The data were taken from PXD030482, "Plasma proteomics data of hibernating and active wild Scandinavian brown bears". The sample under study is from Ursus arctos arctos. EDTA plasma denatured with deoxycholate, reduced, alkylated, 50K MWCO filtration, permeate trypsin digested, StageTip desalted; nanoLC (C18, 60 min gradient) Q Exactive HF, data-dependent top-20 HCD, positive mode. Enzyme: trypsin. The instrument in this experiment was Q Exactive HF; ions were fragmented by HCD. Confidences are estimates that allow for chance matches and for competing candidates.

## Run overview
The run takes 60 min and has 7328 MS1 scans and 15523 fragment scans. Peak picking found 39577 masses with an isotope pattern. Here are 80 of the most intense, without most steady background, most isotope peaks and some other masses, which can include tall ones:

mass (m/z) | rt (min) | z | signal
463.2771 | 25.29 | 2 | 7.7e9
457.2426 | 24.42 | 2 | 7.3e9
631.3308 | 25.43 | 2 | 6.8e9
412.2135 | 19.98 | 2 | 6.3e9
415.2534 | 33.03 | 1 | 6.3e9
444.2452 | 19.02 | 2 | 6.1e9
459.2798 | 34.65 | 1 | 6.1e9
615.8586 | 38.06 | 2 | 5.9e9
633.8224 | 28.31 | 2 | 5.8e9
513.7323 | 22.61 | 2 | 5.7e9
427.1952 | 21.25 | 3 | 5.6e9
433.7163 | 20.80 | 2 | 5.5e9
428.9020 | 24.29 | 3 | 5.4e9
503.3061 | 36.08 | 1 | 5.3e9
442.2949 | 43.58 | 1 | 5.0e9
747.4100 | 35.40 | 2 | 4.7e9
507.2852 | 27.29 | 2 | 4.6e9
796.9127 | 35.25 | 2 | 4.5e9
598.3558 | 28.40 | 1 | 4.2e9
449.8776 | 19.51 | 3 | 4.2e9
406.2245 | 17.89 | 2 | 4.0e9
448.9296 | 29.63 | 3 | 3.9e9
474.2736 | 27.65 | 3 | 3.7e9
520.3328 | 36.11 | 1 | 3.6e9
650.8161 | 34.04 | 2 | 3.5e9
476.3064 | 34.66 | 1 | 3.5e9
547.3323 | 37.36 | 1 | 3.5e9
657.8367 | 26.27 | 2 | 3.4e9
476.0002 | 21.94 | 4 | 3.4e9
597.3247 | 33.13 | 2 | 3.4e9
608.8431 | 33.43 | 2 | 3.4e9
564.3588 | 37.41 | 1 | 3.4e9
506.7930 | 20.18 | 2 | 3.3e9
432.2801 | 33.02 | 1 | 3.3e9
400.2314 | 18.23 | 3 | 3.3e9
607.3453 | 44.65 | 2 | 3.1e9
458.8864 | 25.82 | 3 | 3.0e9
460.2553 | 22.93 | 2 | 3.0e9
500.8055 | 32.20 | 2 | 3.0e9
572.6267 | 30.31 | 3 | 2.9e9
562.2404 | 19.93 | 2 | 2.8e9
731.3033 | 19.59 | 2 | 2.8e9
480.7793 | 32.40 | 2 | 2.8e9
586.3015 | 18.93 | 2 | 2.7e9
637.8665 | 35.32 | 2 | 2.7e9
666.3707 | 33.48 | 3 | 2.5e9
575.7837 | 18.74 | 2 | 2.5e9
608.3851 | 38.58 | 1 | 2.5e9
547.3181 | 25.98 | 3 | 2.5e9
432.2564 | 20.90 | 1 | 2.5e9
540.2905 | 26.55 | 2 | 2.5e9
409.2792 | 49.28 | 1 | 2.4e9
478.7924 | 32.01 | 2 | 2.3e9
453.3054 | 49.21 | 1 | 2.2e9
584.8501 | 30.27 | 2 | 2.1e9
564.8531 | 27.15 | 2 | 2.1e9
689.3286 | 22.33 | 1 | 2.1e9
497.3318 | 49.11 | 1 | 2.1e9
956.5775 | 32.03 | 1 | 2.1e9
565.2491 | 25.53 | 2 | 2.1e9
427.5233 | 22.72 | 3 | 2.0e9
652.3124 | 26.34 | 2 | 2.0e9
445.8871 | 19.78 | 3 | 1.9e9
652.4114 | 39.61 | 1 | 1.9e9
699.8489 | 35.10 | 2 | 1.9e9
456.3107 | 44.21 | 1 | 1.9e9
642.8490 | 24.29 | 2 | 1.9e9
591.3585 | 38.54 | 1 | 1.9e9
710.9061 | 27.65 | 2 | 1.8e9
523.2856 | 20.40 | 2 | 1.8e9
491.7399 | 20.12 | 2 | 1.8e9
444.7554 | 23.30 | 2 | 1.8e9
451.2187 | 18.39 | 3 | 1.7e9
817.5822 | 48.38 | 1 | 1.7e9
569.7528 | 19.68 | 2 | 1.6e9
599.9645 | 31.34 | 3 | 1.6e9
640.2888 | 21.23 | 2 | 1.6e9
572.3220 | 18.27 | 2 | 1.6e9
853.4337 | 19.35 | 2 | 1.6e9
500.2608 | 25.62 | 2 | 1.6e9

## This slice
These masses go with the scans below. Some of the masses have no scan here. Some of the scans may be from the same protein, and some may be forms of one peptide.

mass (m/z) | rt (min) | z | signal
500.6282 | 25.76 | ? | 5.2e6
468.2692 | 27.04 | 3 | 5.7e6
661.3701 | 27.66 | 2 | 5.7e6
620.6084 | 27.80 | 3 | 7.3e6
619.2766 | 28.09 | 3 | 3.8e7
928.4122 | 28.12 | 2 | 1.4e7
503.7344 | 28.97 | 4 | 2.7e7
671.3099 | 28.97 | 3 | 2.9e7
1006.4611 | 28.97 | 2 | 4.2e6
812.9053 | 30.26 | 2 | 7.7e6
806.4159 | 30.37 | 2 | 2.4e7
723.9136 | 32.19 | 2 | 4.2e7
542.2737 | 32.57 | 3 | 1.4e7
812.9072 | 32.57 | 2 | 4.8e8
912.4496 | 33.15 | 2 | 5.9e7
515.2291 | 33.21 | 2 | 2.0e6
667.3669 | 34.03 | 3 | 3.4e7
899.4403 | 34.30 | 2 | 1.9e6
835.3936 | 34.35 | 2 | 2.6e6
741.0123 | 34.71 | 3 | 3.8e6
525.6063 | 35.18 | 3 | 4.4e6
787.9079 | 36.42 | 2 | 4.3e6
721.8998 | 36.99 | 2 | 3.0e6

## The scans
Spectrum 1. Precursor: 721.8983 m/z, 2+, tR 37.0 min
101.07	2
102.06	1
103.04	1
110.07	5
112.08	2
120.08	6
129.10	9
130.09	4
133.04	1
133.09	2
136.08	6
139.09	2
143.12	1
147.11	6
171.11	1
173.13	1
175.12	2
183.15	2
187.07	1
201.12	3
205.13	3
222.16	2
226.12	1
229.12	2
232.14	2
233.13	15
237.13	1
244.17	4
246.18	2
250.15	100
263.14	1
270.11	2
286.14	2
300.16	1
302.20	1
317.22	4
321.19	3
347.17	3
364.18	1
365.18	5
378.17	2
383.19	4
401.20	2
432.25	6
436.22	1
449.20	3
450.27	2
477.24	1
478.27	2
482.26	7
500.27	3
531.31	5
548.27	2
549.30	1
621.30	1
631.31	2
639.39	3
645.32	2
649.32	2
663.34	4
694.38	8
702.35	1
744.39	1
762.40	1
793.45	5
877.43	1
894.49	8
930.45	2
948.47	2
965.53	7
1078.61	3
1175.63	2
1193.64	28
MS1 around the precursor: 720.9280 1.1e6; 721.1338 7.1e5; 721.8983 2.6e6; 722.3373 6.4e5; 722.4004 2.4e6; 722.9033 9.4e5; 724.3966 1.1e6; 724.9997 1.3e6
Proposed peptides: no reliable match

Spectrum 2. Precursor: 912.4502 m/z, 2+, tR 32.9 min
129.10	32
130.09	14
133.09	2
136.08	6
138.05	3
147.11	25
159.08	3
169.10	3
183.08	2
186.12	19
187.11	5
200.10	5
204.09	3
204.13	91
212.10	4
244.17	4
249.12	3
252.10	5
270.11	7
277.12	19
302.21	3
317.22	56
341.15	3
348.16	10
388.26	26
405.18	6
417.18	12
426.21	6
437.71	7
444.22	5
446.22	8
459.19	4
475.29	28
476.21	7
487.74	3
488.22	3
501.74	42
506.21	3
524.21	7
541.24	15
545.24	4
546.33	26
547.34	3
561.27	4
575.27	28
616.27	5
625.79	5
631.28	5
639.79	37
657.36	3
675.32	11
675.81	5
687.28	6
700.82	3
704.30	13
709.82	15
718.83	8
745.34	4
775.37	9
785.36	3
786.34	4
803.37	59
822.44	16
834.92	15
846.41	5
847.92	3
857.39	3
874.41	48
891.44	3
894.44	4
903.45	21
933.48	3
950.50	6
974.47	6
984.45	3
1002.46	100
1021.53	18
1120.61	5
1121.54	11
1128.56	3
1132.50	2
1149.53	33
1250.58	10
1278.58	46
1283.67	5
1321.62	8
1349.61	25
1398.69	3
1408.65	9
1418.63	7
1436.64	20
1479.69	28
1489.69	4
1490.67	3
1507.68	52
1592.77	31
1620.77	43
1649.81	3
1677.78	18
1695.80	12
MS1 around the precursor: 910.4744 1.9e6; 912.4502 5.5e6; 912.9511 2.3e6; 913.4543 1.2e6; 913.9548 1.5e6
Proposed peptides:
1. [Delta:H(2)C(2)]-EGGRDYVAQFEASALGK	tentative, 55%
Source protein: Apolipoprotein A-I (APOA1, A0A452S0P0, Ursus americanus), if the peptide is right
Fragment ions:
| m/z | ion |
|---|---|
| 129.10 | y_1-H2O |
| 130.09 | y_1-NH3 |
| 136.08 | imm. Y |
| 147.11 | y_1 |
| 159.08 | int AS |
| 186.12 | y_2-H2O |
| 187.11 | y_2-NH3 |
| 200.10 | int AQ |
| 204.13 | y_2 |
| 249.12 | int FE-CO |
| 252.10 | b_3-H2O |
| 270.11 | b_3 |
| 277.12 | int FE |
| 317.22 | y_3 |
| 348.16 | int FEA |
| 388.26 | y_4 |
| 405.18 | int QFE |
| 426.21 | b_4 |
| 437.71 | b_8^2+ |
| 475.29 | y_5 |
| 476.21 | int AQFE |
| 501.74 | b_9^2+ |
| 524.21 | b_5-NH3 |
| 541.24 | b_5 |
| 546.33 | y_6 |
| 575.27 | b_10^2+ |
| 631.28 | b_11-NH3^2+ |
| 639.79 | b_11^2+ |
| 657.36 | y_7-H2O |
| 704.30 | b_6 |
| 709.82 | b_13-H2O^2+ |
| 718.83 | b_13^2+ |
| 745.34 | b_14-H2O^2+ |
| 775.37 | a_7 |
| 785.36 | b_7-H2O |
| 786.34 | b_7-NH3 |
| 803.37 | b_7 |
| 822.44 | y_8 |
| 834.92 | y_16^2+ |
| 846.41 | a_8 |
| 857.39 | b_8-NH3 |
| 874.41 | b_8 |
| 903.45 | precursor-H2O^2+ |
| 933.48 | y_9-NH3 |
| 950.50 | y_9 |
| 974.47 | a_9 |
| 984.45 | b_9-H2O |
| 1002.46 | b_9 |
| 1021.53 | y_10 |
| 1120.61 | y_11 |
| 1121.54 | a_10 |
| 1132.50 | b_10-NH3 |
| 1149.53 | b_10 |
| 1250.58 | a_11 |
| 1278.58 | b_11 |
| 1283.67 | y_12 |
| 1321.62 | a_12 |
| 1349.61 | b_12 |
| 1398.69 | y_13 |
| 1408.65 | a_13 |
| 1418.63 | b_13-H2O |
| 1436.64 | b_13 |
| 1479.69 | a_14 |
| 1490.67 | b_14-NH3 |
| 1507.68 | b_14 |
| 1592.77 | a_15 |
| 1620.77 | b_15 |
| 1677.78 | b_16 |

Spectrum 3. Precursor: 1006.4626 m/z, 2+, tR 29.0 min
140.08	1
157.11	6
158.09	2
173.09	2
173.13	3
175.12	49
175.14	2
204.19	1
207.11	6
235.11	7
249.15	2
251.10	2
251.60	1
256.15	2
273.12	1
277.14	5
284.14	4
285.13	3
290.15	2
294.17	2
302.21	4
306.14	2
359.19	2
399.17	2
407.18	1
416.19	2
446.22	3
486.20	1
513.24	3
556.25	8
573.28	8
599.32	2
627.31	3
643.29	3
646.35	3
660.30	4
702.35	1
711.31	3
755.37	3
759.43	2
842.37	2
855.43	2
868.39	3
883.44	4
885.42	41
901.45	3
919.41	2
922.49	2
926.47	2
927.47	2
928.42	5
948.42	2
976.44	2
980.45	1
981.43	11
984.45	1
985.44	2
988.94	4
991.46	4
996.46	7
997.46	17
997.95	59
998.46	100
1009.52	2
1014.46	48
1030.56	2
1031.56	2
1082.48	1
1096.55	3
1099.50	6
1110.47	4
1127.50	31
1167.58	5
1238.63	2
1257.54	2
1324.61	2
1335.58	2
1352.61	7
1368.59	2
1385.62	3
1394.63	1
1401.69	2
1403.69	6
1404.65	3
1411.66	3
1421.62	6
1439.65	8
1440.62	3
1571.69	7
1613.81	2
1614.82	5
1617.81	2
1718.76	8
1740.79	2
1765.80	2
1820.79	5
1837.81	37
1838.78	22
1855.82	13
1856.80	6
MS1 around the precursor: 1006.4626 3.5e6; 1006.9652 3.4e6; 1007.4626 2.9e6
Proposed peptides:
1. RHFWQQDEPQSPWDR	firm, 99%
Source protein: Apolipoprotein A-I (APOA1, A0A452S0P0, Ursus americanus)
Fragment ions:
| m/z | ion |
|---|---|
| 157.11 | y_1-H2O |
| 158.09 | y_1-NH3 |
| 175.12 | y_1 |
| 273.12 | y_2-NH3 |
| 277.14 | b_2-NH3 |
| 285.13 | int HF |
| 290.15 | y_2 |
| 294.17 | b_2 |
| 399.17 | int PWD |
| 486.20 | int SPWD |
| 556.25 | y_4-NH3 |
| 573.28 | y_4 |
| 599.32 | a_4 |
| 627.31 | b_4 |
| 643.29 | y_5-NH3 |
| 660.30 | y_5 |
| 711.31 | b_11-H2O^2+ |
| 755.37 | b_5 |
| 855.43 | a_6 |
| 868.39 | y_7-NH3 |
| 883.44 | b_6 |
| 885.42 | y_7 |
| 919.41 | b_14^2+ |
| 928.42 | y_14^2+ |
| 980.45 | b_7-H2O |
| 981.43 | b_7-NH3 |
| 996.46 | y_8-H2O |
| 997.46 | precursor-H2O^2+ |
| 997.95 | precursor-NH3^2+ |
| 998.46 | b_7 |
| 1014.46 | y_8 |
| 1099.50 | a_8 |
| 1110.47 | b_8-NH3 |
| 1127.50 | b_8 |
| 1257.54 | y_10 |
| 1324.61 | a_10 |
| 1335.58 | b_10-NH3 |
| 1352.61 | b_10 |
| 1368.59 | y_11-NH3 |
| 1385.62 | y_11 |
| 1411.66 | a_11 |
| 1421.62 | b_11-H2O |
| 1439.65 | b_11 |
| 1571.69 | y_12 |
| 1718.76 | y_13 |
| 1820.79 | b_14-NH3 |
| 1837.81 | b_14 |
| 1838.78 | y_14-NH3 |
| 1855.82 | y_14 |

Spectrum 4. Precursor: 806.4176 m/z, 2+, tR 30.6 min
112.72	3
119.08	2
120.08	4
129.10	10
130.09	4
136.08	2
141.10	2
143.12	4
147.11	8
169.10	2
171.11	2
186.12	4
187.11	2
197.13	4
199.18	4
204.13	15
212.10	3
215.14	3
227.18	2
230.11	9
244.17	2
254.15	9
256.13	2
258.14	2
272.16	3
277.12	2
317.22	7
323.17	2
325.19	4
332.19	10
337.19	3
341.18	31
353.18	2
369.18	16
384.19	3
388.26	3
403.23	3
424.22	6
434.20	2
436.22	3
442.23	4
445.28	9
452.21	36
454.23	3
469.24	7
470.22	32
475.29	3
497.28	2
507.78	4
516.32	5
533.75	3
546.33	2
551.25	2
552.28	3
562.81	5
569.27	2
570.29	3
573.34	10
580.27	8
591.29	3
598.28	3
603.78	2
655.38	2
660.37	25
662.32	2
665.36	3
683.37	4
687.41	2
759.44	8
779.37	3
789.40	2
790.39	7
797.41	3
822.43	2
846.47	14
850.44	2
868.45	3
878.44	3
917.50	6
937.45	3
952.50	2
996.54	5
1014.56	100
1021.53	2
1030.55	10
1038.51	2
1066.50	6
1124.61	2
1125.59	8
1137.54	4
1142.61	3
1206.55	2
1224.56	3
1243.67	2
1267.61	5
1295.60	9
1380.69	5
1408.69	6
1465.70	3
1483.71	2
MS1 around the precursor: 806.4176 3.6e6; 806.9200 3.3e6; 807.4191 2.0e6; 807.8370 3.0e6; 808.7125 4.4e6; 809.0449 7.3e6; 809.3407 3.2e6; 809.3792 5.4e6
Proposed peptides:
1. GRDYVAQFEASALGK	good, 90%
Source protein: Apolipoprotein A-I (APOA1, A0A452S0P0, Ursus americanus)
Fragment ions:
| m/z | ion |
|---|---|
| 120.08 | imm. F |
| 129.10 | y_1-H2O |
| 130.09 | y_1-NH3 |
| 136.08 | imm. Y |
| 147.11 | y_1 |
| 186.12 | y_2-H2O |
| 187.11 | y_2-NH3 |
| 204.13 | y_2 |
| 212.10 | int ASA-H2O |
| 230.11 | int ASA |
| 254.15 | int SAL-H2O |
| 272.16 | int SAL |
| 317.22 | y_3 |
| 388.26 | y_4 |
| 475.29 | y_5 |
| 533.75 | b_9^2+ |
| 569.27 | b_10^2+ |
| 591.29 | b_5 |
| 603.78 | b_11-H2O^2+ |
| 662.32 | b_6 |
| 790.39 | b_7 |
| 797.41 | precursor-H2O^2+ |
| 822.43 | y_8 |
| 937.45 | b_8 |
| 1021.53 | y_10 |
| 1066.50 | b_9 |
| 1137.54 | b_10 |
| 1206.55 | b_11-H2O |
| 1224.56 | b_11 |
| 1267.61 | a_12 |
| 1295.60 | b_12 |
| 1380.69 | y_13-H2O |
| 1408.69 | b_13 |
| 1465.70 | b_14 |

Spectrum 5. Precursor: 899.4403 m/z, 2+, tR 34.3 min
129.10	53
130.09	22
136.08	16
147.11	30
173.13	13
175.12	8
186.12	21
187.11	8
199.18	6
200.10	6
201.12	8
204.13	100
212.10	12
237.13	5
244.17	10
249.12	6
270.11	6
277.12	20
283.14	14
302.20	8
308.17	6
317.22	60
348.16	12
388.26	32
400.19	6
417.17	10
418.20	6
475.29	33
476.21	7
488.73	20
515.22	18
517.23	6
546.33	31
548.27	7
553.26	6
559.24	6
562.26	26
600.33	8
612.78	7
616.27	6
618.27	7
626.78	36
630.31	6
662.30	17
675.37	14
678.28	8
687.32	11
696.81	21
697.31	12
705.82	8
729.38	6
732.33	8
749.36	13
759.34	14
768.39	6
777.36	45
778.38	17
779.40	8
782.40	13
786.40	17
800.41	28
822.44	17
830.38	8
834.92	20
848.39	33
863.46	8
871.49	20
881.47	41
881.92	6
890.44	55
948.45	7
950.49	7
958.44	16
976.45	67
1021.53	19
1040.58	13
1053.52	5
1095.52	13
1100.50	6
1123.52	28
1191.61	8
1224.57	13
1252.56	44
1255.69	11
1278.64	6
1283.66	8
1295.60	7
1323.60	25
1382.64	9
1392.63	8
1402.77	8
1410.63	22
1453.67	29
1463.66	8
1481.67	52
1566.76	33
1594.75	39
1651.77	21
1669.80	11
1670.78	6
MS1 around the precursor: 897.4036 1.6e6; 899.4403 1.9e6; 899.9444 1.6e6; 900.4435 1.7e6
Relative to scan 4, this peptide measures about 186.05 Da heavier. Shared peaks include scan 4's y_1, y_2, y_3, y_4, y_5, y_8 and y_10. Shifted by that mass, divided by the ion's charge: scan 4's b_6 to 848.39 (b_8 here), b_7 to 976.45 (b_9 here), b_8 to 1123.52 (b_10 here), b_9 to 1252.56 (b_11 here), b_9^2+ to 626.78 (b_11^2+ here).
Proposed peptides:
1. EGGRDYVAQFEASALGK	firm, 99%
Source protein: Apolipoprotein A-I (APOA1, A0A452S0P0, Ursus americanus)
Fragment ions:
| m/z | ion |
|---|---|
| 129.10 | y_1-H2O |
| 130.09 | y_1-NH3 |
| 136.08 | imm. Y |
| 147.11 | y_1 |
| 186.12 | y_2-H2O |
| 187.11 | y_2-NH3 |
| 200.10 | int AQ |
| 204.13 | y_2 |
| 249.12 | int FE-CO |
| 277.12 | int FE |
| 317.22 | y_3 |
| 348.16 | int FEA |
| 388.26 | y_4 |
| 400.19 | b_4 |
| 475.29 | y_5 |
| 476.21 | int AQFE |
| 488.73 | b_9^2+ |
| 515.22 | b_5 |
| 546.33 | y_6 |
| 553.26 | b_10-H2O^2+ |
| 562.26 | b_10^2+ |
| 618.27 | b_11-NH3^2+ |
| 626.78 | b_11^2+ |
| 662.30 | b_12^2+ |
| 675.37 | y_7 |
| 678.28 | b_6 |
| 696.81 | b_13-H2O^2+ |
| 697.31 | b_13-NH3^2+ |
| 705.82 | b_13^2+ |
| 732.33 | b_14-H2O^2+ |
| 749.36 | a_7 |
| 759.34 | b_7-H2O |
| 777.36 | b_7 |
| 822.44 | y_8 |
| 830.38 | b_8-H2O |
| 834.92 | y_16^2+ |
| 848.39 | b_8 |
| 890.44 | precursor-H2O^2+ |
| 948.45 | a_9 |
| 950.49 | y_9 |
| 958.44 | b_9-H2O |
| 976.45 | b_9 |
| 1021.53 | y_10 |
| 1095.52 | a_10 |
| 1123.52 | b_10 |
| 1224.57 | a_11 |
| 1252.56 | b_11 |
| 1283.66 | y_12 |
| 1295.60 | a_12 |
| 1323.60 | b_12 |
| 1392.63 | b_13-H2O |
| 1410.63 | b_13 |
| 1453.67 | a_14 |
| 1463.66 | b_14-H2O |
| 1481.67 | b_14 |
| 1566.76 | a_15 |
| 1594.75 | b_15 |
| 1651.77 | b_16 |

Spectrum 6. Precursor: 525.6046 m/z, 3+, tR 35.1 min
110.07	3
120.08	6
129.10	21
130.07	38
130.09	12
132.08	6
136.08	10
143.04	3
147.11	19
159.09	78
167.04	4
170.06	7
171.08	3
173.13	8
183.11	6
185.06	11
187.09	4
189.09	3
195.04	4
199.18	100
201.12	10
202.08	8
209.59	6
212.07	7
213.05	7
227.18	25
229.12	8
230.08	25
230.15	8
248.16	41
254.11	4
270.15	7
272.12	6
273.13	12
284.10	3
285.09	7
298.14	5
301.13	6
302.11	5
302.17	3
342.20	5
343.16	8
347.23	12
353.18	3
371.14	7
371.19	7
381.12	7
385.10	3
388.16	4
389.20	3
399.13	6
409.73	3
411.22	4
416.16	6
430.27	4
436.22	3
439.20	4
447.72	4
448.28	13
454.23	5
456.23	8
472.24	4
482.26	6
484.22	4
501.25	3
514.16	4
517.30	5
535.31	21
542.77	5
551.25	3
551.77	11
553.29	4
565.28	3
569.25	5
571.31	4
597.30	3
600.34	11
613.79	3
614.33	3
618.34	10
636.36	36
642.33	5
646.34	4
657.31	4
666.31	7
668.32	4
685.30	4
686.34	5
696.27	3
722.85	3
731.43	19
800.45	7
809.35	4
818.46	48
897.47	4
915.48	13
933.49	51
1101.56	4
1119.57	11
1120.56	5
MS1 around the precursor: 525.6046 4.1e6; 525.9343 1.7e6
Proposed peptides:
1. LLDNWDS[Dehydrated]LTSTVTK	tentative, 55%
2. LLDNWDSLT[Dehydrated]STVTK	speculative, 20%
Localization is not certain.
Source protein: Apolipoprotein A-I (APOA1, A0A452S0P0, Ursus americanus), if the peptide is right
Fragment ions (top candidate):
| m/z | ion |
|---|---|
| 129.10 | y_1-H2O |
| 130.09 | y_1-NH3 |
| 147.11 | y_1 |
| 159.09 | imm. W |
| 167.04 | int DS[Dehydrated]-H2O |
| 171.08 | int TS-H2O |
| 173.13 | int TV-CO |
| 183.11 | int S[Dehydrated]L |
| 185.06 | int DS[Dehydrated] |
| 189.09 | int TS |
| 199.18 | a_2 |
| 201.12 | int TV |
| 202.08 | int DN-CO |
| 227.18 | b_2 |
| 229.12 | int LD |
| 230.08 | int DN |
| 230.15 | y_2-H2O |
| 248.16 | y_2 |
| 273.13 | int NW-CO |
| 298.14 | int DS[Dehydrated]L |
| 301.13 | int NW |
| 302.11 | int WD |
| 302.17 | int LTS |
| 342.20 | b_3 |
| 343.16 | int LDN |
| 347.23 | y_3 |
| 389.20 | int TSTV |
| 409.73 | y_8^2+ |
| 416.16 | int DNW |
| 430.27 | y_4-H2O |
| 448.28 | y_4 |
| 484.22 | int WDS[Dehydrated]L |
| 517.30 | y_5-H2O |
| 535.31 | y_5 |
| 551.77 | y_10-NH3^2+ |
| 614.33 | a_5 |
| 618.34 | y_6-H2O |
| 636.36 | y_6 |
| 642.33 | b_5 |
| 666.31 | y_12-NH3^2+ |
| 722.85 | y_13-NH3^2+ |
| 731.43 | y_7-H2O |
| 800.45 | y_8-H2O |
| 809.35 | b_7-NH3 |
| 818.46 | y_8 |
| 915.48 | y_9-H2O |
| 933.49 | y_9 |
| 1101.56 | y_10-H2O |
| 1119.57 | y_10 |

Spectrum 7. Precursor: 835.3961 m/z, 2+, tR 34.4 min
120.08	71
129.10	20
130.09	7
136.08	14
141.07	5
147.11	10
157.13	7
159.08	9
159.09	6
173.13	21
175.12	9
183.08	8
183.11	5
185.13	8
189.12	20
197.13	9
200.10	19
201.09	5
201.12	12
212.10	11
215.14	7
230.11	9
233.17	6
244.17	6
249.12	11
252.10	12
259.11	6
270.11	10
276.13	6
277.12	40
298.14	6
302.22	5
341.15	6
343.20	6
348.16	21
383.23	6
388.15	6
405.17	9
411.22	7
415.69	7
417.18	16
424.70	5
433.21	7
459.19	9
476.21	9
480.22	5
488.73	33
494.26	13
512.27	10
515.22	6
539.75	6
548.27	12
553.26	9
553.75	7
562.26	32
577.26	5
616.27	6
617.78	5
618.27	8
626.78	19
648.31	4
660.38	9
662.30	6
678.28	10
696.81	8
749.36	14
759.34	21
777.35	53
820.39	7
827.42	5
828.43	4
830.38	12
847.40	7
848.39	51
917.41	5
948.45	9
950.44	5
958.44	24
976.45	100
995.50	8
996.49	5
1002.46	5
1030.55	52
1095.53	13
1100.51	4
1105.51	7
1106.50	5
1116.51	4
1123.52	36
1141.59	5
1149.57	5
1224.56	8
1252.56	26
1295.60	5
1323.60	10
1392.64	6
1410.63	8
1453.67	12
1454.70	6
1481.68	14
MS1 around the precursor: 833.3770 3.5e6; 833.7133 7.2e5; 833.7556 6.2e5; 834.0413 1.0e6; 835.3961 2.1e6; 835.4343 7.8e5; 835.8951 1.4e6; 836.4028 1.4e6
Relative to scan 5, this peptide measures about 128.09 Da lighter. Shared peaks include scan 5's b_10, b_10^2+, b_11, b_11^2+, b_12, b_12^2+, b_13 and b_14. Shifted by that mass: that scan's y_3 to 189.12 (y_2 here).
Proposed peptides:
1. EGGRDYVAQFEASALG	firm, 99%
Source protein: Apolipoprotein A-I (APOA1, A0A452S0P0, Ursus americanus)
Fragment ions:
| m/z | ion |
|---|---|
| 120.08 | imm. F |
| 136.08 | imm. Y |
| 157.13 | int AL-CO |
| 159.08 | a_2 |
| 183.08 | int EA-H2O |
| 185.13 | int AL |
| 189.12 | y_2 |
| 200.10 | int AQ |
| 201.09 | int EA |
| 212.10 | int ASA-H2O |
| 230.11 | int ASA |
| 249.12 | int FE-CO |
| 259.11 | int FE-H2O |
| 276.13 | int QF |
| 277.12 | int FE |
| 343.20 | int ASAL |
| 348.16 | int FEA |
| 405.17 | int QFE |
| 415.69 | b_8-H2O^2+ |
| 424.70 | b_8^2+ |
| 476.21 | int AQFE |
| 480.22 | b_9-NH3^2+ |
| 488.73 | b_9^2+ |
| 515.22 | b_5 |
| 553.26 | b_10-H2O^2+ |
| 553.75 | b_10-NH3^2+ |
| 562.26 | b_10^2+ |
| 617.78 | b_11-H2O^2+ |
| 618.27 | b_11-NH3^2+ |
| 626.78 | b_11^2+ |
| 662.30 | b_12^2+ |
| 696.81 | b_13-H2O^2+ |
| 749.36 | a_7 |
| 759.34 | b_7-H2O |
| 777.35 | b_7 |
| 820.39 | a_8 |
| 830.38 | b_8-H2O |
| 848.39 | b_8 |
| 948.45 | a_9 |
| 958.44 | b_9-H2O |
| 976.45 | b_9 |
| 1095.53 | a_10 |
| 1105.51 | b_10-H2O |
| 1106.50 | b_10-NH3 |
| 1123.52 | b_10 |
| 1224.56 | a_11 |
| 1252.56 | b_11 |
| 1295.60 | a_12 |
| 1323.60 | b_12 |
| 1410.63 | b_13 |
| 1453.67 | a_14 |
| 1481.68 | b_14 |

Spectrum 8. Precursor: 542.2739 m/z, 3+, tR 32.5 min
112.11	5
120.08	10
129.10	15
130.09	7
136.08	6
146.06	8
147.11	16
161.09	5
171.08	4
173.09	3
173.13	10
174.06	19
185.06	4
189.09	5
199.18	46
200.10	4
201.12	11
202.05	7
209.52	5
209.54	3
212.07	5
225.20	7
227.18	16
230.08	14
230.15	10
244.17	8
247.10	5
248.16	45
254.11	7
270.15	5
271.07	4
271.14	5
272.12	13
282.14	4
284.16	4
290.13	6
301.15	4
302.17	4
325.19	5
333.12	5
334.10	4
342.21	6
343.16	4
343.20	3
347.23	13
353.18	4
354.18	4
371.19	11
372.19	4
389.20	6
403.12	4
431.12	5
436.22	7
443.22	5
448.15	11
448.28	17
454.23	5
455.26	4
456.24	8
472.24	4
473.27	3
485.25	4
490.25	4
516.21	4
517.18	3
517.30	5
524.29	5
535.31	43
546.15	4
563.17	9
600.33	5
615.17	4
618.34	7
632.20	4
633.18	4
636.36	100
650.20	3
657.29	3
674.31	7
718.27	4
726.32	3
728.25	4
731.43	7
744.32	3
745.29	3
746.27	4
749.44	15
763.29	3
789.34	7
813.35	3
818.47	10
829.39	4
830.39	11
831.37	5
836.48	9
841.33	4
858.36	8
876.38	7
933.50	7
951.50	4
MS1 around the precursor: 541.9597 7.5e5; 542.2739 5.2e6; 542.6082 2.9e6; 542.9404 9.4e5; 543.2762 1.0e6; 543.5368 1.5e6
Proposed peptides:
1. LLDNW[Dioxidation]DSLTSTVTK	good, 90%
Source protein: Apolipoprotein A-I (APOA1, A0A452S0P0, Ursus americanus)
Fragment ions:
| m/z | ion |
|---|---|
| 129.10 | y_1-H2O |
| 130.09 | y_1-NH3 |
| 147.11 | y_1 |
| 161.09 | int TS-CO |
| 171.08 | int TS-H2O |
| 173.13 | int SL-CO |
| 189.09 | int TS |
| 199.18 | a_2 |
| 201.12 | int SL |
| 227.18 | b_2 |
| 230.08 | int DN |
| 230.15 | y_2-H2O |
| 248.16 | y_2 |
| 272.12 | int TST-H2O |
| 284.16 | int SLT-H2O |
| 290.13 | int TST |
| 302.17 | int SLT |
| 333.12 | int NW[Dioxidation] |
| 334.10 | int W[Dioxidation]D |
| 343.16 | int LDN |
| 347.23 | y_3 |
| 389.20 | int SLTS |
| 448.15 | int DNW[Dioxidation] |
| 448.28 | y_4 |
| 456.24 | b_4 |
| 517.30 | y_5-H2O |
| 535.31 | y_5 |
| 563.17 | int DNW[Dioxidation]D |
| 618.34 | y_6-H2O |
| 636.36 | y_6 |
| 657.29 | b_5-NH3 |
| 674.31 | b_5 |
| 731.43 | y_7-H2O |
| 749.44 | y_7 |
| 789.34 | b_6 |
| 818.47 | y_8-H2O |
| 836.48 | y_8 |
| 858.36 | b_7-H2O |
| 876.38 | b_7 |
| 951.50 | y_9 |

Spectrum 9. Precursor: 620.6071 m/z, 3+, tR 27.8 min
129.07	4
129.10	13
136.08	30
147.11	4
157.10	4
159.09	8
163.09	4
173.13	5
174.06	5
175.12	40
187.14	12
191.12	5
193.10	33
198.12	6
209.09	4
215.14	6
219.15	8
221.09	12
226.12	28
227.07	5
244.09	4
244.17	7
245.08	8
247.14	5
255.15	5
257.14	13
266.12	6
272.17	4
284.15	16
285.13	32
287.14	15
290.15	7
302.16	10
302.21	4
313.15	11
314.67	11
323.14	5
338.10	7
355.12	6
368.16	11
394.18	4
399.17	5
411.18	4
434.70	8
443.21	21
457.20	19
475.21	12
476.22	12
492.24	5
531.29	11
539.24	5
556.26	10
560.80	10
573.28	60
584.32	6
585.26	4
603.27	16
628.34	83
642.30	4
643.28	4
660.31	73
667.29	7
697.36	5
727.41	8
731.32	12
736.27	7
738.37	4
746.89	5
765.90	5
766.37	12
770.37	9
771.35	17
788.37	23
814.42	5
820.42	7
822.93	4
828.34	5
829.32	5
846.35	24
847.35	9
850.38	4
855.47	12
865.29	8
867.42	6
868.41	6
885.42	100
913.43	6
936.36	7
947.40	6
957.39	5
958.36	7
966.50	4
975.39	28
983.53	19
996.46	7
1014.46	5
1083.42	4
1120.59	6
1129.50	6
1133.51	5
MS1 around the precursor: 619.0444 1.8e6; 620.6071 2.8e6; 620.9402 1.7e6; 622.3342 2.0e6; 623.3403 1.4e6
Relative to scan 3, this peptide measures about 152.11 Da lighter. Recurring here: scan 3's y_1, y_2, y_4, y_5, y_7 and y_8. Moved by the same mass: that scan's b_4 to 475.21 (b_3 here), b_5 to 603.27 (b_4 here), b_6 to 731.32 (b_5 here), b_7 to 846.35 (b_6 here), b_8 to 975.39 (b_7 here).
Proposed peptides:
1. HFW[Trp->Kynurenin]QQDEPQSPWDR	good, 90%
Source protein: Apolipoprotein A-I (APOA1, A0A452S0P0, Ursus americanus)
Fragment ions:
| m/z | ion |
|---|---|
| 159.09 | imm. W |
| 175.12 | y_1 |
| 198.12 | int PQ-CO |
| 226.12 | int PQ |
| 227.07 | int DE-H2O |
| 244.09 | int QD |
| 245.08 | int DE |
| 257.14 | a_2 |
| 285.13 | b_2 |
| 287.14 | y_4^2+ |
| 290.15 | y_2 |
| 313.15 | int PQS |
| 399.17 | int PWD |
| 434.70 | y_7-NH3^2+ |
| 443.21 | y_7^2+ |
| 457.20 | b_3-H2O |
| 475.21 | b_3 |
| 476.22 | y_3 |
| 556.26 | y_4-NH3 |
| 573.28 | y_4 |
| 585.26 | b_4-H2O |
| 603.27 | b_4 |
| 642.30 | y_5-H2O |
| 643.28 | y_5-NH3 |
| 660.31 | y_5 |
| 731.32 | b_5 |
| 771.35 | y_6-NH3 |
| 788.37 | y_6 |
| 828.34 | b_6-H2O |
| 829.32 | b_6-NH3 |
| 846.35 | b_6 |
| 867.42 | y_7-H2O |
| 885.42 | y_7 |
| 947.40 | a_7 |
| 957.39 | b_7-H2O |
| 958.36 | b_7-NH3 |
| 975.39 | b_7 |
| 996.46 | y_8-H2O |
| 1014.46 | y_8 |
| 1129.50 | y_9 |

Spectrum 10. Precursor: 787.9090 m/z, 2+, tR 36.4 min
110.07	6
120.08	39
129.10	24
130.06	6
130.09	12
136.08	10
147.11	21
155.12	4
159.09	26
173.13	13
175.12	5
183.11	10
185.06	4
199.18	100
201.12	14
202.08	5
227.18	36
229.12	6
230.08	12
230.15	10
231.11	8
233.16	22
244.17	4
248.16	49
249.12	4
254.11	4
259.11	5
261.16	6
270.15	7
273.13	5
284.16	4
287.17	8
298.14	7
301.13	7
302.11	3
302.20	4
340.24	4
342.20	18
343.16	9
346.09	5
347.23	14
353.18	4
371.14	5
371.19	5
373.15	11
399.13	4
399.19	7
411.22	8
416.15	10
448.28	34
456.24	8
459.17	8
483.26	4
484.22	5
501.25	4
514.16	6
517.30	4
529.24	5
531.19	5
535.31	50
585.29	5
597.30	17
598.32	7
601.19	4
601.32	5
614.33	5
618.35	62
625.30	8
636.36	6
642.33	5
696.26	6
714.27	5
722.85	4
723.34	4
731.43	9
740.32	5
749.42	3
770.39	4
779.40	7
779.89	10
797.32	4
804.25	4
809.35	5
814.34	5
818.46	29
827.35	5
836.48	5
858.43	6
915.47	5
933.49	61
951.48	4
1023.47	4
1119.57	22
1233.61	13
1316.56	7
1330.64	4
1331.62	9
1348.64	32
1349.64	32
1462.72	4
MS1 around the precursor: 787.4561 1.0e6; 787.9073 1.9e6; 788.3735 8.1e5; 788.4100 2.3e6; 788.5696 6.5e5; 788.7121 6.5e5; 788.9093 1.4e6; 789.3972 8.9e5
Proposed peptides: unidentified

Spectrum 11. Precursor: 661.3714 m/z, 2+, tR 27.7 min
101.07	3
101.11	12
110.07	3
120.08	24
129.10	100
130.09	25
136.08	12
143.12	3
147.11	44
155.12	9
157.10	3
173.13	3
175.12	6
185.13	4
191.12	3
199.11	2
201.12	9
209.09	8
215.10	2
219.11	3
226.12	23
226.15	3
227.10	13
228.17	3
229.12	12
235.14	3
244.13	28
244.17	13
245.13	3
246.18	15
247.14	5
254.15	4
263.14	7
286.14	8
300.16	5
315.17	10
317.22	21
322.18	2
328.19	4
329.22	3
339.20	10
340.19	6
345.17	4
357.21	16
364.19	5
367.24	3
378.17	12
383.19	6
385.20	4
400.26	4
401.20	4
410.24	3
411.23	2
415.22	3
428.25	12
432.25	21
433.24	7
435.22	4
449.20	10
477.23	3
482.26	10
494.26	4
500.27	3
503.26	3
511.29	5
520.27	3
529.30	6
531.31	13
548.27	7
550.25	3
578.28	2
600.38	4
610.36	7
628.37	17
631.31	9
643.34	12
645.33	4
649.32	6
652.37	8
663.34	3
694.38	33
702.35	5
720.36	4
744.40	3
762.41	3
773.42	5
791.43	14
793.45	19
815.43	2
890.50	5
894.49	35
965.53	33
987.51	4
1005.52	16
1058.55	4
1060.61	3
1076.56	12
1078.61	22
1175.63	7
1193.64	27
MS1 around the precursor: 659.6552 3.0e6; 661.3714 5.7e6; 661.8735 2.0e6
Proposed peptides:
1. KDLATVYVDAVK	firm, 99%
Source protein: Apolipoprotein A-I (APOA1, A0A452S0P0, Ursus americanus)
Fragment ions:
| m/z | ion |
|---|---|
| 101.11 | a_1 |
| 129.10 | y_1-H2O |
| 130.09 | y_1-NH3 |
| 136.08 | imm. Y |
| 147.11 | y_1 |
| 173.13 | int TV-CO |
| 185.13 | int LA |
| 201.12 | int TV |
| 215.10 | int VD |
| 226.12 | b_2-H2O |
| 227.10 | b_2-NH3 |
| 228.17 | y_2-H2O |
| 229.12 | int DL |
| 235.14 | int VY-CO |
| 244.13 | b_2 |
| 246.18 | y_2 |
| 263.14 | int VY |
| 286.14 | int VDA |
| 300.16 | int DLA |
| 317.22 | y_3 |
| 329.22 | a_3 |
| 339.20 | b_3-H2O |
| 340.19 | b_3-NH3 |
| 357.21 | b_3 |
| 364.19 | int TVY |
| 378.17 | int YVD |
| 400.26 | a_4 |
| 401.20 | int DLAT |
| 410.24 | b_4-H2O |
| 411.23 | b_4-NH3 |
| 415.22 | y_4-NH3 |
| 428.25 | b_4 |
| 432.25 | y_4 |
| 435.22 | int ATVY |
| 449.20 | int YVDA |
| 477.23 | int VYVD |
| 494.26 | b_9-H2O^2+ |
| 503.26 | b_9^2+ |
| 511.29 | b_5-H2O |
| 529.30 | b_5 |
| 531.31 | y_5 |
| 600.38 | a_6 |
| 610.36 | b_6-H2O |
| 628.37 | b_6 |
| 652.37 | precursor-H2O^2+ |
| 694.38 | y_6 |
| 773.42 | b_7-H2O |
| 791.43 | b_7 |
| 793.45 | y_7 |
| 890.50 | b_8 |
| 894.49 | y_8 |
| 965.53 | y_9 |
| 987.51 | b_9-H2O |
| 1005.52 | b_9 |
| 1058.55 | b_10-H2O |
| 1060.61 | y_10-H2O |
| 1076.56 | b_10 |
| 1078.61 | y_10 |
| 1175.63 | b_11 |
| 1193.64 | y_11 |

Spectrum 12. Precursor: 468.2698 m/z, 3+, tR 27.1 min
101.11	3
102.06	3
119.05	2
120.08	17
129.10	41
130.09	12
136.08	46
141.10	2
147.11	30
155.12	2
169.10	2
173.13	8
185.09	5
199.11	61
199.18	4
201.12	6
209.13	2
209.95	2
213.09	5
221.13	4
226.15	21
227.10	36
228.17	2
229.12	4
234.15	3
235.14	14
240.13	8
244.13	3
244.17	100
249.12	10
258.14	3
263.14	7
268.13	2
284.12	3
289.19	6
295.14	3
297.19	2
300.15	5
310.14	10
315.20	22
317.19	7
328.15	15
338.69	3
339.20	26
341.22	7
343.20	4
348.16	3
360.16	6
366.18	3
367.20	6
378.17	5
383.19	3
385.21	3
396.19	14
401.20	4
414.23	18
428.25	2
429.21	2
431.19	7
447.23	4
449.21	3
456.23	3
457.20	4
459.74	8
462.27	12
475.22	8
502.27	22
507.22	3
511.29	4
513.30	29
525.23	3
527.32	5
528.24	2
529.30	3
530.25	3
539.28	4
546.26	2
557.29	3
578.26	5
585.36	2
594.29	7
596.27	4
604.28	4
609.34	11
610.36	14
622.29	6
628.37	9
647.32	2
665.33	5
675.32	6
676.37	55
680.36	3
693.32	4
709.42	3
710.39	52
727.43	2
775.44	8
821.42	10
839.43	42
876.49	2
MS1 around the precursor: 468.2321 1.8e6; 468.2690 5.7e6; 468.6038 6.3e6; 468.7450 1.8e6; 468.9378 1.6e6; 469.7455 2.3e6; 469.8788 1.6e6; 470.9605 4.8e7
Compared with scan 11, this peptide measures about 81.06 Da heavier. Shared peaks include scan 11's y_1. Moved by the same mass: that scan's y_4 to 513.30 (y_5 here), y_6 to 775.44 (y_7 here).
Proposed peptides:
1. VKDLATVYVD[Dehydrated]AVK	good, 85%
Source protein: Apolipoprotein A-I (APOA1, A0A452S0P0, Ursus americanus)
Fragment ions:
| m/z | ion |
|---|---|
| 101.11 | imm. K |
| 129.10 | y_1-H2O |
| 130.09 | y_1-NH3 |
| 136.08 | imm. Y |
| 147.11 | y_1 |
| 199.11 | y_4-NH3^2+ |
| 228.17 | b_2 |
| 268.13 | int VD[Dehydrated]A |
| 300.15 | int DLA |
| 315.20 | a_3 |
| 338.69 | y_6^2+ |
| 343.20 | b_3 |
| 360.16 | int YVD[Dehydrated] |
| 367.20 | int VD[Dehydrated]AV |
| 401.20 | int DLAT |
| 414.23 | y_4 |
| 428.25 | int KDLA |
| 431.19 | int YVD[Dehydrated]A |
| 513.30 | y_5 |
| 527.32 | b_5 |
| 610.36 | b_6-H2O |
| 628.37 | b_6 |
| 676.37 | y_6 |
| 709.42 | b_7-H2O |
| 727.43 | b_7 |
| 775.44 | y_7 |
| 876.49 | y_8 |

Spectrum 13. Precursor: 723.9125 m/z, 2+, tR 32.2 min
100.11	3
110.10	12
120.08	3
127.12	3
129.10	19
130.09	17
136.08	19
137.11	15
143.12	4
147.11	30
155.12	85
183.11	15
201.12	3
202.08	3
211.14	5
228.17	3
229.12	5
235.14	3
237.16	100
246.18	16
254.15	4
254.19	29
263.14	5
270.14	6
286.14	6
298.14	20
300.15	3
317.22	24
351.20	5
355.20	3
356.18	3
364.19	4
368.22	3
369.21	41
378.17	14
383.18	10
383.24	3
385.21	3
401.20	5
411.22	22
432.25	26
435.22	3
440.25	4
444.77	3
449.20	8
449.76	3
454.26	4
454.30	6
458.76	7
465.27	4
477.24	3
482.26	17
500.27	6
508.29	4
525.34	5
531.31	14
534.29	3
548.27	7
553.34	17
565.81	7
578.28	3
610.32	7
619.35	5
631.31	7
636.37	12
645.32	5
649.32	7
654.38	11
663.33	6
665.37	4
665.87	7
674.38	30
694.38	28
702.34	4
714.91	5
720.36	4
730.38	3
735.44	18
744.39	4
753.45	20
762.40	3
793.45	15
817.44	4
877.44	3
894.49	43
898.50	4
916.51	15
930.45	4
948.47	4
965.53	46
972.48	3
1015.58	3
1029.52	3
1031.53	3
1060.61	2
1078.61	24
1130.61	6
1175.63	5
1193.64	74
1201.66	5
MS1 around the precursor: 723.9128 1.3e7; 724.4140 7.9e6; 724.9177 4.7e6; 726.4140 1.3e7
Compared with scan 11, this peptide measures about 125.08 Da heavier. Shared peaks include scan 11's y_4, y_5, y_6, y_7, y_8, y_9, y_10 and y_11. Shifted by that mass: scan 11's b_2 to 369.21 (b_3 here), b_4 to 553.34 (b_5 here), b_5 to 654.38 (b_6 here), b_6 to 753.45 (b_7 here), b_7 to 916.51 (b_8 here).
Proposed peptides:
1. [Delta:H(2)C(2)]-VKDLATVYVDAVK	fair, 80%
Source protein: Apolipoprotein A-I (APOA1, A0A452S0P0, Ursus americanus), if the peptide is right
Fragment ions:
| m/z | ion |
|---|---|
| 129.10 | y_1-H2O |
| 130.09 | y_1-NH3 |
| 136.08 | imm. Y |
| 147.11 | y_1 |
| 183.11 | int TV-H2O |
| 201.12 | int TV |
| 228.17 | y_2-H2O |
| 229.12 | int DL |
| 235.14 | int VY-CO |
| 237.16 | b_2-NH3 |
| 246.18 | y_2 |
| 254.19 | b_2 |
| 263.14 | int VY |
| 286.14 | int VDA |
| 300.15 | int DLA |
| 317.22 | y_3 |
| 351.20 | b_3-H2O |
| 364.19 | int TVY |
| 368.22 | b_7-H2O^2+ |
| 369.21 | b_3 |
| 378.17 | int YVD |
| 385.21 | int VDAV |
| 401.20 | int DLAT |
| 432.25 | y_4 |
| 435.22 | int ATVY |
| 449.20 | int YVDA |
| 449.76 | b_8-H2O^2+ |
| 458.76 | b_8^2+ |
| 465.27 | b_4-NH3 |
| 477.24 | int VYVD |
| 508.29 | b_9^2+ |
| 525.34 | a_5 |
| 531.31 | y_5 |
| 553.34 | b_5 |
| 565.81 | b_10^2+ |
| 636.37 | b_6-H2O |
| 654.38 | b_6 |
| 694.38 | y_6 |
| 714.91 | precursor-H2O^2+ |
| 735.44 | b_7-H2O |
| 753.45 | b_7 |
| 793.45 | y_7 |
| 894.49 | y_8 |
| 898.50 | b_8-H2O |
| 916.51 | b_8 |
| 965.53 | y_9 |
| 1015.58 | b_9 |
| 1060.61 | y_10-H2O |
| 1078.61 | y_10 |
| 1130.61 | b_10 |
| 1175.63 | y_11-H2O |
| 1193.64 | y_11 |
| 1201.66 | b_11 |

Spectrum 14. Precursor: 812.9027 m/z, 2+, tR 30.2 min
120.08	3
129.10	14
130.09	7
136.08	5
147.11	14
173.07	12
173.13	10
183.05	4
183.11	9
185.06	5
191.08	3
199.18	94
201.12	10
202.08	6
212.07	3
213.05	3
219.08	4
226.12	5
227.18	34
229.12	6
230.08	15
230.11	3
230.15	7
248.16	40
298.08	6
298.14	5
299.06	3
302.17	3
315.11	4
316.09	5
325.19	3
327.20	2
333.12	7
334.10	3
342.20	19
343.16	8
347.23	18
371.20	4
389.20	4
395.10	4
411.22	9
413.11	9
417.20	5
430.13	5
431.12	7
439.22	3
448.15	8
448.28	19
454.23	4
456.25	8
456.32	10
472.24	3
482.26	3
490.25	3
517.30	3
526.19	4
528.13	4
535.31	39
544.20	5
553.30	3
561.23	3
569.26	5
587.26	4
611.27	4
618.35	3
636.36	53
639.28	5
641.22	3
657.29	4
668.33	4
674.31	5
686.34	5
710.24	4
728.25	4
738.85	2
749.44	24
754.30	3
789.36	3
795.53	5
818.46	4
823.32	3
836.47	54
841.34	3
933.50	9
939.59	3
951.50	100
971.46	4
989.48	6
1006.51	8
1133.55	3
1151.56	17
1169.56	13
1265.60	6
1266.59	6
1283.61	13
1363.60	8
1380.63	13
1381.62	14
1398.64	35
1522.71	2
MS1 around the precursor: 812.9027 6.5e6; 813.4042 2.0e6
Same neutral mass as scan 8, at another charge, but 2 min earlier. Recurring here: scan 8's y_2, y_3, y_4, y_5, y_6, y_7, y_8 and y_9.
Proposed peptides:
1. LLDNW[Dioxidation]DSLTSTVTK	good, 90%
Source protein: Apolipoprotein A-I (APOA1, A0A452S0P0, Ursus americanus)
Fragment ions:
| m/z | ion |
|---|---|
| 129.10 | y_1-H2O |
| 130.09 | y_1-NH3 |
| 147.11 | y_1 |
| 173.13 | int SL-CO |
| 183.11 | int SL-H2O |
| 199.18 | a_2 |
| 201.12 | int SL |
| 202.08 | int DN-CO |
| 227.18 | b_2 |
| 229.12 | int LD |
| 230.08 | int DN |
| 230.15 | y_2-H2O |
| 248.16 | y_2 |
| 333.12 | int NW[Dioxidation] |
| 334.10 | int W[Dioxidation]D |
| 342.20 | b_3 |
| 343.16 | int LDN |
| 347.23 | y_3 |
| 389.20 | int SLTS |
| 417.20 | int DSLT |
| 439.22 | b_4-NH3 |
| 448.15 | int DNW[Dioxidation] |
| 448.28 | y_4 |
| 456.25 | b_4 |
| 517.30 | y_5-H2O |
| 535.31 | y_5 |
| 561.23 | int LDNW[Dioxidation] |
| 618.35 | y_6-H2O |
| 636.36 | y_6 |
| 657.29 | b_5-NH3 |
| 674.31 | b_5 |
| 749.44 | y_7 |
| 818.46 | y_8-H2O |
| 836.47 | y_8 |
| 951.50 | y_9 |
| 1151.56 | y_10-H2O |
| 1169.56 | y_10 |
| 1265.60 | y_11-H2O |
| 1266.59 | y_11-NH3 |
| 1283.61 | y_11 |
| 1380.63 | y_12-H2O |
| 1381.62 | y_12-NH3 |
| 1398.64 | y_12 |

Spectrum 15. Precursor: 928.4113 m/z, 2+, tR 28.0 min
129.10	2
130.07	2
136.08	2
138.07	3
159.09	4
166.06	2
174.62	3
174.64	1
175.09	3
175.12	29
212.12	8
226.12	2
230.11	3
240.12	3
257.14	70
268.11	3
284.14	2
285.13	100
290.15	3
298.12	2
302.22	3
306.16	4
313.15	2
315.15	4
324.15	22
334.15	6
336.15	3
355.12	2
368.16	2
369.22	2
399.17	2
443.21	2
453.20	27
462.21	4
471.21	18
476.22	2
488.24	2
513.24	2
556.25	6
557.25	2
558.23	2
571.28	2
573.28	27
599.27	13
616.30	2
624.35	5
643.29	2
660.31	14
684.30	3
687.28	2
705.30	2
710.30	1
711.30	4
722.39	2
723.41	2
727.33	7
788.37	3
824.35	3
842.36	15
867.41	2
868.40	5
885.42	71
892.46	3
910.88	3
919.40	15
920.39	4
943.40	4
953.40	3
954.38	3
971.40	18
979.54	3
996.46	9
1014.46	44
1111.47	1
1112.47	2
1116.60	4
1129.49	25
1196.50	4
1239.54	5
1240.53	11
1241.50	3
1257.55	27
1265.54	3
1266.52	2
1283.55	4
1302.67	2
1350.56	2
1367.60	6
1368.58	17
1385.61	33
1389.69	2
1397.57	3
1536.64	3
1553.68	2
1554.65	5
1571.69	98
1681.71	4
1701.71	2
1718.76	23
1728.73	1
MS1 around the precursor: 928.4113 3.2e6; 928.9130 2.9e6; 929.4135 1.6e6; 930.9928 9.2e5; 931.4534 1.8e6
Relative to scan 9, this peptide measures about 3.99 Da lighter. Recurring here: scan 9's y_3, y_4, y_5, y_6, y_7, y_7^2+, y_8 and y_9. Moved by the same mass: that scan's b_3 to 471.21, b_4 to 599.27, b_5 to 727.33, b_6 to 842.36, b_7 to 971.40.
Proposed peptides:
1. HFWQQDEPQSPWDR	firm, 99%
Source protein: Apolipoprotein A-I (APOA1, A0A452S0P0, Ursus americanus)
Fragment ions:
| m/z | ion |
|---|---|
| 159.09 | imm. W |
| 175.12 | y_1 |
| 226.12 | int PQ |
| 257.14 | a_2 |
| 284.14 | int PW |
| 285.13 | b_2 |
| 290.15 | y_2 |
| 306.16 | int FW-CO |
| 313.15 | int PQS |
| 315.15 | int WQ |
| 334.15 | int FW |
| 399.17 | int PWD |
| 443.21 | y_7^2+ |
| 453.20 | b_3-H2O |
| 462.21 | int FWQ |
| 471.21 | b_3 |
| 476.22 | y_3 |
| 556.25 | y_4-NH3 |
| 558.23 | int WQQD |
| 571.28 | a_4 |
| 573.28 | y_4 |
| 599.27 | b_4 |
| 643.29 | y_5-NH3 |
| 660.31 | y_5 |
| 684.30 | y_11-H2O^2+ |
| 710.30 | b_5-NH3 |
| 711.30 | int PQSPWD |
| 727.33 | b_5 |
| 788.37 | y_6 |
| 824.35 | b_6-H2O |
| 842.36 | b_6 |
| 867.41 | y_7-H2O |
| 868.40 | y_7-NH3 |
| 885.42 | y_7 |
| 919.40 | precursor-H2O^2+ |
| 943.40 | a_7 |
| 953.40 | b_7-H2O |
| 954.38 | b_7-NH3 |
| 971.40 | b_7 |
| 996.46 | y_8-H2O |
| 1014.46 | y_8 |
| 1112.47 | y_9-NH3 |
| 1129.49 | y_9 |
| 1196.50 | b_9 |
| 1239.54 | y_10-H2O |
| 1240.53 | y_10-NH3 |
| 1257.55 | y_10 |
| 1265.54 | b_10-H2O |
| 1266.52 | b_10-NH3 |
| 1283.55 | b_10 |
| 1367.60 | y_11-H2O |
| 1368.58 | y_11-NH3 |
| 1385.61 | y_11 |
| 1553.68 | y_12-H2O |
| 1554.65 | y_12-NH3 |
| 1571.69 | y_12 |
| 1681.71 | b_13 |
| 1701.71 | y_13-NH3 |
| 1718.76 | y_13 |

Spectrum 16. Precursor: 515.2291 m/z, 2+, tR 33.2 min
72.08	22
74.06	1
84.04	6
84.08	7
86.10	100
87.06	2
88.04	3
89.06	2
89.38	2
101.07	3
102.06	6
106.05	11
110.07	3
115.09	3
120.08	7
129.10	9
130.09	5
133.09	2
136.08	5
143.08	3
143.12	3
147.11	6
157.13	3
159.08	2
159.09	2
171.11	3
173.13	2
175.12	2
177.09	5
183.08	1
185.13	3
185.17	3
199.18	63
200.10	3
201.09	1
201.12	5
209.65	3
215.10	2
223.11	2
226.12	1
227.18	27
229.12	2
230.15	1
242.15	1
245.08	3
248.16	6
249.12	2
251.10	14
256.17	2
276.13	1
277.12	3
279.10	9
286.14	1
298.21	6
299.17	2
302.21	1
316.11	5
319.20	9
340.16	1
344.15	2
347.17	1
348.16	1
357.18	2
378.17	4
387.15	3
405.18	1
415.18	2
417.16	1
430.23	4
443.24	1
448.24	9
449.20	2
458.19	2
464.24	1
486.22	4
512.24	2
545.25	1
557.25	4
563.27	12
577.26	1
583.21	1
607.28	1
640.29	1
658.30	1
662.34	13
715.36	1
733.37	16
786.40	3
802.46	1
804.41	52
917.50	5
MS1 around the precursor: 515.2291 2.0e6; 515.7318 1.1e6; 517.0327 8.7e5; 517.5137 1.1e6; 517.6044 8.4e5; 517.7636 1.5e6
Proposed peptides:
1. DYVAQFEAS	fair, 75%
Source protein: Apolipoprotein A-I (APOA1, A0A452S0P0, Ursus americanus), if the peptide is right
Fragment ions:
| m/z | ion |
|---|---|
| 72.08 | imm. V |
| 84.04 | imm. E-H2O |
| 88.04 | a_1 |
| 101.07 | imm. Q |
| 102.06 | imm. E |
| 106.05 | y_1 |
| 120.08 | imm. F |
| 136.08 | imm. Y |
| 159.08 | y_2-H2O |
| 177.09 | y_2 |
| 251.10 | a_2 |
| 279.10 | b_2 |
| 378.17 | b_3 |
| 449.20 | b_4 |
| 577.26 | b_5 |

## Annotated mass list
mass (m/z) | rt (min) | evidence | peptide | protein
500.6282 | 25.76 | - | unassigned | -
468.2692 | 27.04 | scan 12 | VKDLATVYVD[Dehydrated]AVK | APOA1
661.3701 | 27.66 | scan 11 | KDLATVYVDAVK | APOA1
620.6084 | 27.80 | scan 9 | HFW[Trp->Kynurenin]QQDEPQSPWDR | APOA1
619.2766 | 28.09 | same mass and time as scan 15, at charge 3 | HFWQQDEPQSPWDR | APOA1
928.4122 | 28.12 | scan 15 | HFWQQDEPQSPWDR | APOA1
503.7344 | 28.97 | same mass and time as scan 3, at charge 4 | RHFWQQDEPQSPWDR | APOA1
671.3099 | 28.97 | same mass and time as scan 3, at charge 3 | RHFWQQDEPQSPWDR | APOA1
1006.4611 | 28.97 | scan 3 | RHFWQQDEPQSPWDR | APOA1
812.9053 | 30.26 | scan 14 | LLDNW[Dioxidation]DSLTSTVTK | APOA1
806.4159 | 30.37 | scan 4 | GRDYVAQFEASALGK | APOA1
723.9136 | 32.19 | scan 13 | [Delta:H(2)C(2)]-VKDLATVYVDAVK (uncertain) | APOA1, if the peptide is right
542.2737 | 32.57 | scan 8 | LLDNW[Dioxidation]DSLTSTVTK | APOA1
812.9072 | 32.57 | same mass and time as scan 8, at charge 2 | LLDNW[Dioxidation]DSLTSTVTK | APOA1
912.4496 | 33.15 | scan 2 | [Delta:H(2)C(2)]-EGGRDYVAQFEASALGK (uncertain) | APOA1, if the peptide is right
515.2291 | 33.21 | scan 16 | DYVAQFEAS (uncertain) | APOA1, if the peptide is right
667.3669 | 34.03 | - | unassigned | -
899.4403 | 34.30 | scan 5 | EGGRDYVAQFEASALGK | APOA1
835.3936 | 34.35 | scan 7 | EGGRDYVAQFEASALG | APOA1
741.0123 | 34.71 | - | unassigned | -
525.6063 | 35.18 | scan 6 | LLDNWDS[Dehydrated]LTSTVTK (uncertain) | APOA1, if the peptide is right
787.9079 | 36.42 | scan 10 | unassigned | -
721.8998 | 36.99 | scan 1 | unassigned | -

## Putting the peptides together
- Scans 3, 4, 5, 7, 8, 9, 11, 12, 14 and 15: 8 peptides of Apolipoprotein A-I (APOA1, A0A452S0P0, Ursus americanus). These scans cover residues 19-63 and 69-82 of its 266 residues. Scans 2, 6, 13 and 16 may belong here too.